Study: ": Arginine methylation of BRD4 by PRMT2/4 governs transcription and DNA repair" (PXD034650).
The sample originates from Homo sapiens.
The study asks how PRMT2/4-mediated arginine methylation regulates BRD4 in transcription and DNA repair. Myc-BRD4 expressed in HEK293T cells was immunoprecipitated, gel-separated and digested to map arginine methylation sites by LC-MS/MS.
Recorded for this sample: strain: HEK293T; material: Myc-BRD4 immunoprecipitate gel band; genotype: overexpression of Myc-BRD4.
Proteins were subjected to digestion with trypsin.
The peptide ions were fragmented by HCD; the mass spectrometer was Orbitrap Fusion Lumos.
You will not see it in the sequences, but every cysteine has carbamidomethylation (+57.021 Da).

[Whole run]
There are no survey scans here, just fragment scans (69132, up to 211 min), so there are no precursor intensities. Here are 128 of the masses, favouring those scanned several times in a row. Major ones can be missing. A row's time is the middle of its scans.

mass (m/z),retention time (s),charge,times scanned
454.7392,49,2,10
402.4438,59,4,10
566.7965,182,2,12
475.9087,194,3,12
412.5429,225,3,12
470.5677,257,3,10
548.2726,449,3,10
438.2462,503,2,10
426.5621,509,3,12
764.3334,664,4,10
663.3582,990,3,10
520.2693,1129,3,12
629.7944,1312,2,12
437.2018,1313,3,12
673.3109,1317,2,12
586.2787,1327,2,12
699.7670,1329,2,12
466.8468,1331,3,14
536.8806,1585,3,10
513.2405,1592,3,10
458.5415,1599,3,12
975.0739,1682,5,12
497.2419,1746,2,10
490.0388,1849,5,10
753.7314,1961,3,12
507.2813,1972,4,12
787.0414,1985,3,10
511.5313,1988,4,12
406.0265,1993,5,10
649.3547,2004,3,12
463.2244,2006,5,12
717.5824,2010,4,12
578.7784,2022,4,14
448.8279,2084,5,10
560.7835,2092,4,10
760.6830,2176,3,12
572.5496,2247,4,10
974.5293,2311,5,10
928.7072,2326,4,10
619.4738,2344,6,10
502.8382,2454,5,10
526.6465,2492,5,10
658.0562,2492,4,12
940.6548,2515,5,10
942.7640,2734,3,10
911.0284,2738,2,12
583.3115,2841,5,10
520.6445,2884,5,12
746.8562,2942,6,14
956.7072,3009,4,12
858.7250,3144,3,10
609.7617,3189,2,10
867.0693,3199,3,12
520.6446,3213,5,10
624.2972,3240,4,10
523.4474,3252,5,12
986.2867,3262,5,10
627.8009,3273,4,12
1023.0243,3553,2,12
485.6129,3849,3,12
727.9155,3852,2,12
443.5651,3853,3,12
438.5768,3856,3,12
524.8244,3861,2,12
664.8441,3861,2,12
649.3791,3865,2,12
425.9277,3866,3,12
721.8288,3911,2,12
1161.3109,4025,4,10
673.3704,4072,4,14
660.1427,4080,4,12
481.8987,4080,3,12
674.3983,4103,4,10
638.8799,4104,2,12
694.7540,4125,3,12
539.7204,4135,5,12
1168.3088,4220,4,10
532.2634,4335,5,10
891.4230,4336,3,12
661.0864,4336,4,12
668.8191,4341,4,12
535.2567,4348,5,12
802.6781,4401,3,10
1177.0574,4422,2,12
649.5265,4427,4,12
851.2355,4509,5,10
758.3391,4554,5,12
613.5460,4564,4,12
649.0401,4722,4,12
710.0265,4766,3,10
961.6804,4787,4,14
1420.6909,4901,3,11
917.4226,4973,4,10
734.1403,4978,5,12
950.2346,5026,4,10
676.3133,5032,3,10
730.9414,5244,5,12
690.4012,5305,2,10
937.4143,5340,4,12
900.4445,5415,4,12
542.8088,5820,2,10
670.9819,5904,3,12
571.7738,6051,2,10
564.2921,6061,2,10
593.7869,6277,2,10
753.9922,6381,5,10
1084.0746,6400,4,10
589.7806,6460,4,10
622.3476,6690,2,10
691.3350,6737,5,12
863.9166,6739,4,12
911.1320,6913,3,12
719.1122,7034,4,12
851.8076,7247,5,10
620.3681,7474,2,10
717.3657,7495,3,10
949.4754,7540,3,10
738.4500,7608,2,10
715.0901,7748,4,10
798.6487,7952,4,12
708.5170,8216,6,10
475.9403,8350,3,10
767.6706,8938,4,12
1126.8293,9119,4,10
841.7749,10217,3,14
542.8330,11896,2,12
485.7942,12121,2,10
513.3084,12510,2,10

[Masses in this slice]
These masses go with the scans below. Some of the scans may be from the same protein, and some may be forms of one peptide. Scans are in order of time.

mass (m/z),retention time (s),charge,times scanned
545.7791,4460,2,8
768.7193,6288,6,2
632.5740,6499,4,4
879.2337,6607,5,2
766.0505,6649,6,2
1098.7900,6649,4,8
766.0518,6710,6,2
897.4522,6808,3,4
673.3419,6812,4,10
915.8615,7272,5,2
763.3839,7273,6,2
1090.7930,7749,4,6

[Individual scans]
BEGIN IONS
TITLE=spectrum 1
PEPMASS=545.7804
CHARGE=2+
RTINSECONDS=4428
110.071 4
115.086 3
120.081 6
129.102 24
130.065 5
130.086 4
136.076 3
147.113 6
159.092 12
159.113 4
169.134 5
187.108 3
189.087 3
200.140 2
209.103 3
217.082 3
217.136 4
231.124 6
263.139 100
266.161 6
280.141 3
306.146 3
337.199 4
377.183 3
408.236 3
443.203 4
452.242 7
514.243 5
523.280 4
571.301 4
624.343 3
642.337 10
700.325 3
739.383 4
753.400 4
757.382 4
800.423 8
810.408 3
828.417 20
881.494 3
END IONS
Peak labels:
y2	263.139
b7	828.417
imm W	159.092
b6	642.337
a7	800.423
b2	266.161
imm F	120.081
b5	571.301
b3	337.199
imm H	110.071
internal-HAAY	443.203
internal-AAY	306.146
b7-H2O	810.408
internal-AAYA	377.183
internal-HAA	280.141
internal-HA	209.103
imm Y	136.076
b4	408.236
Sequence: KHAAYAWPF
Assignment confidence: confident
Lower-ranked matches: none
Source protein: Bromodomain-containing protein 4 (BRD4, O60885) (or a close relative)

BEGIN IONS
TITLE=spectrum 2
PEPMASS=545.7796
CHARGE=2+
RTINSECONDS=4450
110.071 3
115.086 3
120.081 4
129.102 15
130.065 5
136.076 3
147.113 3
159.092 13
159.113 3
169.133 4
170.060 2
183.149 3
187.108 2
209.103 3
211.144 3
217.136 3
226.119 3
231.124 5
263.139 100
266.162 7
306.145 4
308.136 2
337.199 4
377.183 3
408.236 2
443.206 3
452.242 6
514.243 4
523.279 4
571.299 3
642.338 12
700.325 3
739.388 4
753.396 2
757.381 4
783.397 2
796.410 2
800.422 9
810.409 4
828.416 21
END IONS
Same precursor as scan 1 and at about the same time. The peaks in common include that scan's b2, b3, b4, b5, b6, b7 and y2.
Peak labels:
y2	263.139
b7	828.416
imm W	159.092
b6	642.338
a7	800.422
b2	266.162
imm F	120.081
b3	337.199
internal-AAY	306.145
b7-H2O	810.409
b5	571.299
internal-AAYA	377.183
imm Y	136.076
internal-HA	209.103
internal-HAAY	443.206
imm H	110.071
b4	408.236
Sequence: KHAAYAWPF
Assignment confidence: confident
Lower-ranked matches: none
Source protein: Bromodomain-containing protein 4 (BRD4, O60885) (or a close relative)

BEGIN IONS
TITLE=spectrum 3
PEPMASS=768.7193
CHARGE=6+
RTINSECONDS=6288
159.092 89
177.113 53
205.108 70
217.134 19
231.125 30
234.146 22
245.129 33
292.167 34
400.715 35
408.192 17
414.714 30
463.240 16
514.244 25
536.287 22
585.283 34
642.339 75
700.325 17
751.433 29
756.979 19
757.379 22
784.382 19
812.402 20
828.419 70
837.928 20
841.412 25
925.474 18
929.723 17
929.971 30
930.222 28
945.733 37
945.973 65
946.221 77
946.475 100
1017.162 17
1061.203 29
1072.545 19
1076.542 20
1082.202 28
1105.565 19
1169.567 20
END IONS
Peak labels:
imm W	159.092
b6	642.339
b7	828.419
y10++	585.283
b7++	414.714
y28+++	1082.202
internal-PFYK	536.287
y2	234.146
y10	1169.567
b14++	837.928
b9	1072.545
y10-CH4SO	1105.565
b8	925.474
internal-PFY	408.192
b8++	463.240
Sequence: KHAAYAWPFYKPVDVEALGLHDYCDIIKHPM[+15.9949]DM[+15.9949]STIKSK
Assignment confidence: tentative
Lower-ranked matches: none
Source protein: Bromodomain-containing protein 4 (BRD4, O60885), if the peptide is right

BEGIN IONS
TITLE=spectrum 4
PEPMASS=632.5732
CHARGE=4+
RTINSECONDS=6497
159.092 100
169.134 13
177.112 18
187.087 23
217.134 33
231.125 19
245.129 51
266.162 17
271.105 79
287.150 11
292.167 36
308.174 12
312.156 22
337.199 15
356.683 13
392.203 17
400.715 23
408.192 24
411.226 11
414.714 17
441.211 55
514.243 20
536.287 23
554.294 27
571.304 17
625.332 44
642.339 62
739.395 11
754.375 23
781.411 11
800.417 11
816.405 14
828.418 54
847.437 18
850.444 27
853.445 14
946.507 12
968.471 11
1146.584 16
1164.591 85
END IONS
Relative to scan 1, this peptide measures about 1436.72 Da heavier. Recurring here: scan 1's b2, b3, b5, b6 and b7.
Peak labels:
imm W	159.092
y11	1164.591
y2	271.105
b6	642.339
y4	441.211
b7	828.418
internal-PF	245.129
y6	625.332
internal-YK	292.167
internal-PF-CO	217.134
y15++	850.444
y5	554.294
internal-PFY	408.192
y7	754.375
y5-H2O	536.287
internal-PVD	312.156
b7++	414.714
b5	571.304
b2	266.162
y11-H2O	1146.584
b3	337.199
y8	853.445
internal-GLH	308.174
internal-PVDV	411.226
y9	968.471
Sequence: KHAAYAWPFYKPVDVEALGLHD
Assignment confidence: confident
Lower-ranked matches: none
Source protein: Bromodomain-containing protein 4 (BRD4, O60885)

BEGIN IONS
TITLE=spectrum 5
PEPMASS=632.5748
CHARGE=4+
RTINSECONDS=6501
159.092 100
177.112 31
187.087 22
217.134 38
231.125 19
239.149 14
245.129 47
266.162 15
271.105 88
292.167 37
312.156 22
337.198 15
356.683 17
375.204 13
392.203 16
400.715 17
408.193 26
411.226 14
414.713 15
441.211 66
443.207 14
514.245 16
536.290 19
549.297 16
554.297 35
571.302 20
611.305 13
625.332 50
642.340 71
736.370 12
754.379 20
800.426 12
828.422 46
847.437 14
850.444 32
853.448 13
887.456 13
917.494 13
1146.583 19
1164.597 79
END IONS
Same precursor as scan 4 and at about the same time. Recurring here: scan 4's y2, y4, y5, y6, y7, y8, y11 and y15++.
Peak labels:
imm W	159.092
y2	271.105
y11	1164.597
b6	642.340
y4	441.211
y6	625.332
internal-PF	245.129
b7	828.422
internal-PF-CO	217.134
internal-YK	292.167
y5	554.297
y15++	850.444
internal-PFY	408.193
internal-PVD	312.156
b5	571.302
y7	754.379
y11-H2O	1146.583
y5-H2O	536.290
b2	266.162
b3	337.198
b7++	414.713
internal-PVDV	411.226
internal-HAAY	443.207
y8	853.448
b15++	887.456
internal-PVDVEA	611.305
a7	800.426
y7-H2O	736.370
Sequence: KHAAYAWPFYKPVDVEALGLHD
Assignment confidence: confident
Lower-ranked matches: none
Source protein: Bromodomain-containing protein 4 (BRD4, O60885)

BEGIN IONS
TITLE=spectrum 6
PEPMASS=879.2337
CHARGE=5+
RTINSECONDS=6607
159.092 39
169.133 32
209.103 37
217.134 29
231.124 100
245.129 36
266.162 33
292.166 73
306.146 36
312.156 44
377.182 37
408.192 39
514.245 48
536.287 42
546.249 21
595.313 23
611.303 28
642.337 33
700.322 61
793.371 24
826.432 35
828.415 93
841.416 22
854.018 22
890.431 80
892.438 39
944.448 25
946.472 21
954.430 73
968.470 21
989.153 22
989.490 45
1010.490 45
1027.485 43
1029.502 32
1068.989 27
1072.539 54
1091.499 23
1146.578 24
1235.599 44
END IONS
Relative to scan 5, the neutral mass is about 1864.86 Da heavier. Recurring here: scan 5's b2, b6 and b7.
Peak labels:
b7	828.415
y8-CH4SO	890.431
y8	954.430
b9	1072.539
y9-CH4SO++	514.245
y26+++	1010.490
internal-PVD	312.156
b10	1235.599
y9-CH4SO	1027.485
internal-PFYK	536.287
internal-PFY	408.192
imm W	159.092
internal-AAYA	377.182
internal-AAY	306.146
b2	266.162
b6	642.337
internal-PVDVEA	611.303
y5	595.313
y9++	546.249
Sequence: KHAAYAWPFYKPVDVEALGLHDYCDIIKHPM[+15.9949]DM[+15.9949]STIK
Assignment confidence: fairly confident
Lower-ranked matches: none
Source protein: Bromodomain-containing protein 4 (BRD4, O60885)

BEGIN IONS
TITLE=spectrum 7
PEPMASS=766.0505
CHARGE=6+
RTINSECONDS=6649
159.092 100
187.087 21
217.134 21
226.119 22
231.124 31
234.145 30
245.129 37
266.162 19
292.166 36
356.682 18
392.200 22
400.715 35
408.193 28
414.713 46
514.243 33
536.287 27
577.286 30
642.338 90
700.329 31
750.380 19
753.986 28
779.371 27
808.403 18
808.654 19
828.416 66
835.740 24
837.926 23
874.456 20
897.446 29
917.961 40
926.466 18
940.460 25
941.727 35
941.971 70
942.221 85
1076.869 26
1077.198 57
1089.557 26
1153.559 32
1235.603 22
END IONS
Peak labels:
imm W	159.092
b6	642.338
b7	828.416
y28+++ iso1	1077.198
b7++	414.713
y10	1153.559
y10++	577.286
y2	234.145
internal-PFY	408.193
internal-PFYK	536.287
y10-CH4SO	1089.557
y28+++	1076.869
y21+++	835.740
b14++	837.926
b10	1235.603
b2	266.162
Sequence: KHAAYAWPFYKPVDVEALGLHDYCDIIKHPMDM[+15.9949]STIKSK
Assignment confidence: doubtful
Lower-ranked matches: KHAAYAWPFYKPVDVEALGLHDYCDIIKHPM[+15.9949]DMSTIKSK [doubtful]
The fragments leave the site open.
Source protein: Bromodomain-containing protein 4 (BRD4, O60885), if the peptide is right

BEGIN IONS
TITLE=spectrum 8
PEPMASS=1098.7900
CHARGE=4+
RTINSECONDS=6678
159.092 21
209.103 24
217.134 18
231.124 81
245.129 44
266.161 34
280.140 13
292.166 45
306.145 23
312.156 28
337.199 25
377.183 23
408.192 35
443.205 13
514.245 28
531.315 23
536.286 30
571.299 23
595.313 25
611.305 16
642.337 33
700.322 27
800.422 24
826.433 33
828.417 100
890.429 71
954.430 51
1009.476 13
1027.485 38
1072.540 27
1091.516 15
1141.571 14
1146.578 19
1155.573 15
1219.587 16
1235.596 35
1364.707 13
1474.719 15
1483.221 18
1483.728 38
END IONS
The same neutral mass as scan 6, in a different charge state. Shared peaks include scan 6's b2, b6, b7, b9, b10, y5 and y8.
Peak labels:
b7	828.417
y8-CH4SO	890.429
y8	954.430
y9-CH4SO	1027.485
b10	1235.596
internal-PFY	408.192
b2	266.161
b6	642.337
internal-PFYK	536.286
internal-PVD	312.156
b9	1072.540
y5	595.313
b3	337.199
a7	800.422
b5	571.299
internal-AAY	306.145
y5-CH4SO	531.315
internal-AAYA	377.183
imm W	159.092
internal-PVDVEA	611.305
y10	1219.587
internal-HAAY	443.205
internal-HAA	280.140
Sequence: KHAAYAWPFYKPVDVEALGLHDYCDIIKHPM[+15.9949]DM[+15.9949]STIK
Assignment confidence: fairly confident
Lower-ranked matches: none
Source protein: Bromodomain-containing protein 4 (BRD4, O60885)

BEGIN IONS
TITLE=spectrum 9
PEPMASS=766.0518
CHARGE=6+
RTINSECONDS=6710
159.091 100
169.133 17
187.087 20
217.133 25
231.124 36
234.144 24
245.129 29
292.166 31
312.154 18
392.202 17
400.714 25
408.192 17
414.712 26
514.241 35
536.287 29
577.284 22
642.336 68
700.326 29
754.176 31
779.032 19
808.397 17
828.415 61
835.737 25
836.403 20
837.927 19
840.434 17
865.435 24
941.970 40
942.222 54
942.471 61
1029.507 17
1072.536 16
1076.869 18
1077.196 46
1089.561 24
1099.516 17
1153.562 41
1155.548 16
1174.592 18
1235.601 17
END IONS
Relative to scan 6, this peptide measures about 199.14 Da heavier. Shared peaks include that scan's b6, b7, b9 and b10. Shifted by that mass, divided by the ion's charge: scan 6's y8 to 1153.562 (y10 here), y26+++ to 1076.869 (y28+++ here).
Peak labels:
imm W	159.091
b6	642.336
b7	828.415
y28+++ iso1	1077.196
y10	1153.562
internal-PFYK	536.287
b7++	414.712
y21+++	835.737
y10-CH4SO	1089.561
y2	234.144
y10++	577.284
b14++	837.927
y19+++	779.032
internal-PVD	312.154
y28+++	1076.869
internal-PFY	408.192
y18++	1099.516
b10	1235.601
b9	1072.536
Sequence: KHAAYAWPFYKPVDVEALGLHDYCDIIKHPMDM[+15.9949]STIKSK
Assignment confidence: tentative
Lower-ranked matches: KHAAYAWPFYKPVDVEALGLHDYCDIIKHPM[+15.9949]DMSTIKSK [doubtful]
The fragments leave the site open.
Source protein: Bromodomain-containing protein 4 (BRD4, O60885)

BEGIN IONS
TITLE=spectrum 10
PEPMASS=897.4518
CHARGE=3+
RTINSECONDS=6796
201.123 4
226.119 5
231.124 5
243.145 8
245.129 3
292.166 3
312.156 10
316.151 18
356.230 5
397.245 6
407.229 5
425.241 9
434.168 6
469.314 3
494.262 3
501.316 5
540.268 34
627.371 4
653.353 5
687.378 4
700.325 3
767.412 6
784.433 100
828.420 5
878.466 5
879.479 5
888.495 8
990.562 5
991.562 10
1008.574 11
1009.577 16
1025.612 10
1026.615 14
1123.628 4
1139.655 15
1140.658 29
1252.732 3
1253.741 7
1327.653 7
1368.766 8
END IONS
Relative to scan 5, this peptide measures about 163.06 Da heavier. Shared peaks include scan 5's b7. Shifted by that mass: that scan's y2 to 434.168 (y3 here), y11 to 1327.653 (y12 here).
Peak labels:
y12	1327.653
y3	434.168
b15-H2O++	878.466
b7	828.420
Sequence: KHAAYAWPFYKPVDVEALGLHDY
Assignment confidence: tentative
Lower-ranked matches: none
Source protein: Bromodomain-containing protein 4 (BRD4, O60885), if the peptide is right

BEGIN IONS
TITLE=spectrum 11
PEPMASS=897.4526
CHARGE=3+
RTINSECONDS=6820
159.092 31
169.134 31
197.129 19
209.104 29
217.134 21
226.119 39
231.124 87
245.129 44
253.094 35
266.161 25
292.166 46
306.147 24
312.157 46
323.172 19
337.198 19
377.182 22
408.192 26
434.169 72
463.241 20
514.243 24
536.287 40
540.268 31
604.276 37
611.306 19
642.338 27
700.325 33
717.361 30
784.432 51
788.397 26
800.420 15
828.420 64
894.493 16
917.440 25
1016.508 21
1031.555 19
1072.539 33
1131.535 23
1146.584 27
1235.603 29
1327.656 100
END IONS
Relative to scan 5, this peptide measures about 163.07 Da heavier. The peaks in common include that scan's b2, b3, b6 and b7. Shifted by that mass: that scan's y2 to 434.169 (y3 here), y4 to 604.276 (y5 here), y5 to 717.361 (y6 here), y6 to 788.397 (y7 here), y7 to 917.440 (y8 here).
Peak labels:
y12	1327.656
y3	434.169
b7	828.420
internal-PVD	312.157
internal-YK	292.166
internal-PF	245.129
internal-PFYK	536.287
y5	604.276
internal-HD	253.094
b9	1072.539
imm W	159.092
internal-PV-CO	169.134
internal-PVDVE	540.268
y6	717.361
b10	1235.603
internal-HA	209.104
b6	642.338
y7	788.397
internal-PFY	408.192
b2	266.161
y8	917.440
internal-AAY	306.147
y10	1131.535
internal-AAYA	377.182
internal-PF-CO	217.134
y9	1016.508
b8++	463.241
internal-PV	197.129
internal-PVDVEA	611.306
b3	337.198
a7	800.420
Sequence: KHAAYAWPFYKPVDVEALGLHDY
Assignment confidence: confident
Lower-ranked matches: none
Source protein: Bromodomain-containing protein 4 (BRD4, O60885)

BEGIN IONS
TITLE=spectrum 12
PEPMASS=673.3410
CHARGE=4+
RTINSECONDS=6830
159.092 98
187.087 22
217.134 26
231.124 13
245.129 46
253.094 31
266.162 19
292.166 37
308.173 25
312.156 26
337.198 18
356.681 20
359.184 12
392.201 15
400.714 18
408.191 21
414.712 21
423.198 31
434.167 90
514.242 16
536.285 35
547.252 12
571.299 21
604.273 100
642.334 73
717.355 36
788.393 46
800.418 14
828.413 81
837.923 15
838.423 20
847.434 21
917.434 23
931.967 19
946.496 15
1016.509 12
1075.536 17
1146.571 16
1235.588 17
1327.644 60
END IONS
Same neutral mass as scan 11, in a different charge state and at about the same time. Shared peaks include that scan's b10, y3, y5, y6, y7, y8, y9 and y12.
Peak labels:
y5	604.273
imm W	159.092
y3	434.167
b7	828.413
b6	642.334
y12	1327.644
internal-PF	245.129
y7	788.393
internal-YK	292.166
y6	717.355
internal-PFYK	536.285
internal-HD	253.094
internal-GLHD	423.198
internal-PVD	312.156
internal-PF-CO	217.134
internal-GLH	308.173
y8	917.434
b5	571.299
internal-PFY	408.191
b7++	414.712
b14++ iso1	838.423
b2	266.162
y16++	931.967
b3	337.198
b10	1235.588
b14++	837.923
a7	800.418
y4	547.252
y6++	359.184
y9	1016.509
Sequence: KHAAYAWPFYKPVDVEALGLHDY
Assignment confidence: confident
Lower-ranked matches: none
Source protein: Bromodomain-containing protein 4 (BRD4, O60885)

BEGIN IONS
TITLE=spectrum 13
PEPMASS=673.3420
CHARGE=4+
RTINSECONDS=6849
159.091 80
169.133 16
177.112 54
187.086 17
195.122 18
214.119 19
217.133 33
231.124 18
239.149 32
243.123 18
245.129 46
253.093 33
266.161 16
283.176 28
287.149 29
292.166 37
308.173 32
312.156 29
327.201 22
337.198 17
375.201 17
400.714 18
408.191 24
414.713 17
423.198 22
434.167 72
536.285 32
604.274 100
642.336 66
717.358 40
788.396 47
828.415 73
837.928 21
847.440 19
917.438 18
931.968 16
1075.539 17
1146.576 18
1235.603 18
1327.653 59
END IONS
Same neutral mass as scan 11, at another charge and at about the same time. Recurring here: that scan's b7, b10, y3, y5, y6, y7, y8 and y12.
Peak labels:
y5	604.274
imm W	159.091
b7	828.415
y3	434.167
b6	642.336
y12	1327.653
y7	788.396
internal-PF	245.129
y6	717.358
internal-YK	292.166
internal-HD	253.093
internal-PF-CO	217.133
internal-PFYK	536.285
internal-GLH	308.173
internal-PVD	312.156
internal-PFY	408.191
internal-GLHD	423.198
b14++	837.928
b10	1235.603
y8	917.438
b3	337.198
b7++	414.713
b2	266.161
y16++	931.968
Sequence: KHAAYAWPFYKPVDVEALGLHDY
Assignment confidence: confident
Lower-ranked matches: none
Source protein: Bromodomain-containing protein 4 (BRD4, O60885)

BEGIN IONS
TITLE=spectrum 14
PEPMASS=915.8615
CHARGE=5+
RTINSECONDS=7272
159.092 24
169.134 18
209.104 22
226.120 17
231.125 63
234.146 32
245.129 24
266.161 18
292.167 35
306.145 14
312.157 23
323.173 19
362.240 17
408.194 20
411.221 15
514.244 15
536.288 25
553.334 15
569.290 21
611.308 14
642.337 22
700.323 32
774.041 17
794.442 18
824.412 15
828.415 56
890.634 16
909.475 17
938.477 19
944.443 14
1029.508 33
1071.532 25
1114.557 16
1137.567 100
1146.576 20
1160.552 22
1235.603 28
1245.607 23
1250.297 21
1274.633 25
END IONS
Compared with scan 13, the neutral mass is about 1884.93 Da heavier. The peaks in common include scan 13's b2, b6, b7 and b10.
Peak labels:
y10	1137.567
b7	828.415
internal-YK	292.167
y2	234.146
b10	1235.603
y28+++	1071.532
y11	1274.633
internal-PFYK	536.288
internal-PF	245.129
imm W	159.092
internal-PVD	312.157
b6	642.337
internal-HA	209.104
y10++	569.290
internal-PFY	408.194
y7	794.442
b2	266.161
y8	909.475
y3	362.240
internal-PVDVEA	611.308
internal-AAY	306.145
Sequence: KHAAYAWPFYKPVDVEALGLHDYCDIIKHPMDMSTIKSK
Assignment confidence: fairly confident
Lower-ranked matches: none
Source protein: Bromodomain-containing protein 4 (BRD4, O60885)

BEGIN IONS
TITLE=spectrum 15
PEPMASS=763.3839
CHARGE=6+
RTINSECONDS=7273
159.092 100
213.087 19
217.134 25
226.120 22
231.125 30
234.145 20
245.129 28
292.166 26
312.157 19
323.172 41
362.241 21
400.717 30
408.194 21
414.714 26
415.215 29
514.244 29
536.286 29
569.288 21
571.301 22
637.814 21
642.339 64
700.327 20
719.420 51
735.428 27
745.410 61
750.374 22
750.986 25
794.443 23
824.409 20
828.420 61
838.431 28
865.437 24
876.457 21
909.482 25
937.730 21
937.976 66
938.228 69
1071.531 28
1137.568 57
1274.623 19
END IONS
Same neutral mass as scan 14, in a different charge state and at about the same time. Shared peaks include scan 14's y2, y3, y7, y8, y10, y10++, y11 and y28+++.
Peak labels:
imm W	159.092
b6	642.339
b7	828.420
y10	1137.568
internal-PFYK	536.286
y28+++	1071.531
b7++	414.714
y8	909.482
y7	794.443
b5	571.301
y11++	637.814
y3	362.241
internal-PFY	408.194
y10++	569.288
y2	234.145
internal-PVD	312.157
y11	1274.623
Sequence: KHAAYAWPFYKPVDVEALGLHDYCDIIKHPMDMSTIKSK
Assignment confidence: fairly confident
Lower-ranked matches: none
Source protein: Bromodomain-containing protein 4 (BRD4, O60885)

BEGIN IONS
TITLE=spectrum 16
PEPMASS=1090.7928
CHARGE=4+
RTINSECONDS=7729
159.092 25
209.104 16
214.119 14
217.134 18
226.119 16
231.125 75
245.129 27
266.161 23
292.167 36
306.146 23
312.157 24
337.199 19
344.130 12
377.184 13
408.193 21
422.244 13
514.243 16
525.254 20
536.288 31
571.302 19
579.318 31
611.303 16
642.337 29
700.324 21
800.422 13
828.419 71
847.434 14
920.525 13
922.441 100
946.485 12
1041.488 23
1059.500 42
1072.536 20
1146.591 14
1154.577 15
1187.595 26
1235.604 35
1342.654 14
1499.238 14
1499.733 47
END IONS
Against scan 8, the neutral mass is about 31.99 Da lighter. Recurring here: scan 8's b2, b3, b5, b6, b7, b9 and b10. Moved by the same mass: scan 8's y8 to 922.441, y10 to 1187.595.
Peak labels:
y8	922.441
b7	828.419
y26++ iso1	1499.733
y9	1059.500
internal-YK	292.167
b10	1235.604
y5	579.318
internal-PFYK	536.288
b6	642.337
internal-PF	245.129
y10	1187.595
imm W	159.092
internal-PVD	312.157
internal-AAY	306.146
y9-H2O	1041.488
b2	266.161
internal-PFY	408.193
b9	1072.536
b5	571.302
b3	337.199
internal-PF-CO	217.134
internal-HA	209.104
internal-PVDVEA	611.303
y26++	1499.238
internal-AAYA	377.184
a7	800.422
internal-PMD	344.130
Sequence: KHAAYAWPFYKPVDVEALGLHDYCDIIKHPMDMSTIK
Assignment confidence: fairly confident
Lower-ranked matches: none
Source protein: Bromodomain-containing protein 4 (BRD4, O60885)

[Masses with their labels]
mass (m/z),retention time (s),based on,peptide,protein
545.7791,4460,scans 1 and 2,KHAAYAWPF,BRD4 (or a close relative)
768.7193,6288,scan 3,KHAAYAWPFYKPVDVEALGLHDYCDIIKHPM[+15.9949]DM[+15.9949]STIKSK (uncertain),"BRD4, if the peptide is right"
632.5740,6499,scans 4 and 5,KHAAYAWPFYKPVDVEALGLHD,BRD4
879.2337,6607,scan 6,KHAAYAWPFYKPVDVEALGLHDYCDIIKHPM[+15.9949]DM[+15.9949]STIK,BRD4
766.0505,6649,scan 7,KHAAYAWPFYKPVDVEALGLHDYCDIIKHPMDM[+15.9949]STIKSK (only a guess),"BRD4, if the peptide is right"
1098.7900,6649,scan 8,KHAAYAWPFYKPVDVEALGLHDYCDIIKHPM[+15.9949]DM[+15.9949]STIK,BRD4
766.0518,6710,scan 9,KHAAYAWPFYKPVDVEALGLHDYCDIIKHPMDM[+15.9949]STIKSK (site uncertain),BRD4
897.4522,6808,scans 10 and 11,KHAAYAWPFYKPVDVEALGLHDY,BRD4
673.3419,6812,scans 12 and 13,KHAAYAWPFYKPVDVEALGLHDY,BRD4
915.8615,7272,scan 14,KHAAYAWPFYKPVDVEALGLHDYCDIIKHPMDMSTIKSK,BRD4
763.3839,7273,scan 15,KHAAYAWPFYKPVDVEALGLHDYCDIIKHPMDMSTIKSK,BRD4
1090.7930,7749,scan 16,KHAAYAWPFYKPVDVEALGLHDYCDIIKHPMDMSTIK,BRD4

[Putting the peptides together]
- Scans 1, 2, 4, 5, 6, 8, 9, 11, 12, 13, 14, 15 and 16: 5 peptides of Bromodomain-containing protein 4 (BRD4, O60885). These scans cover residues 368-406 of its 1362 residues. 1 of the peptides could also come from a close relative. Scans 3, 7 and 10 may belong here too.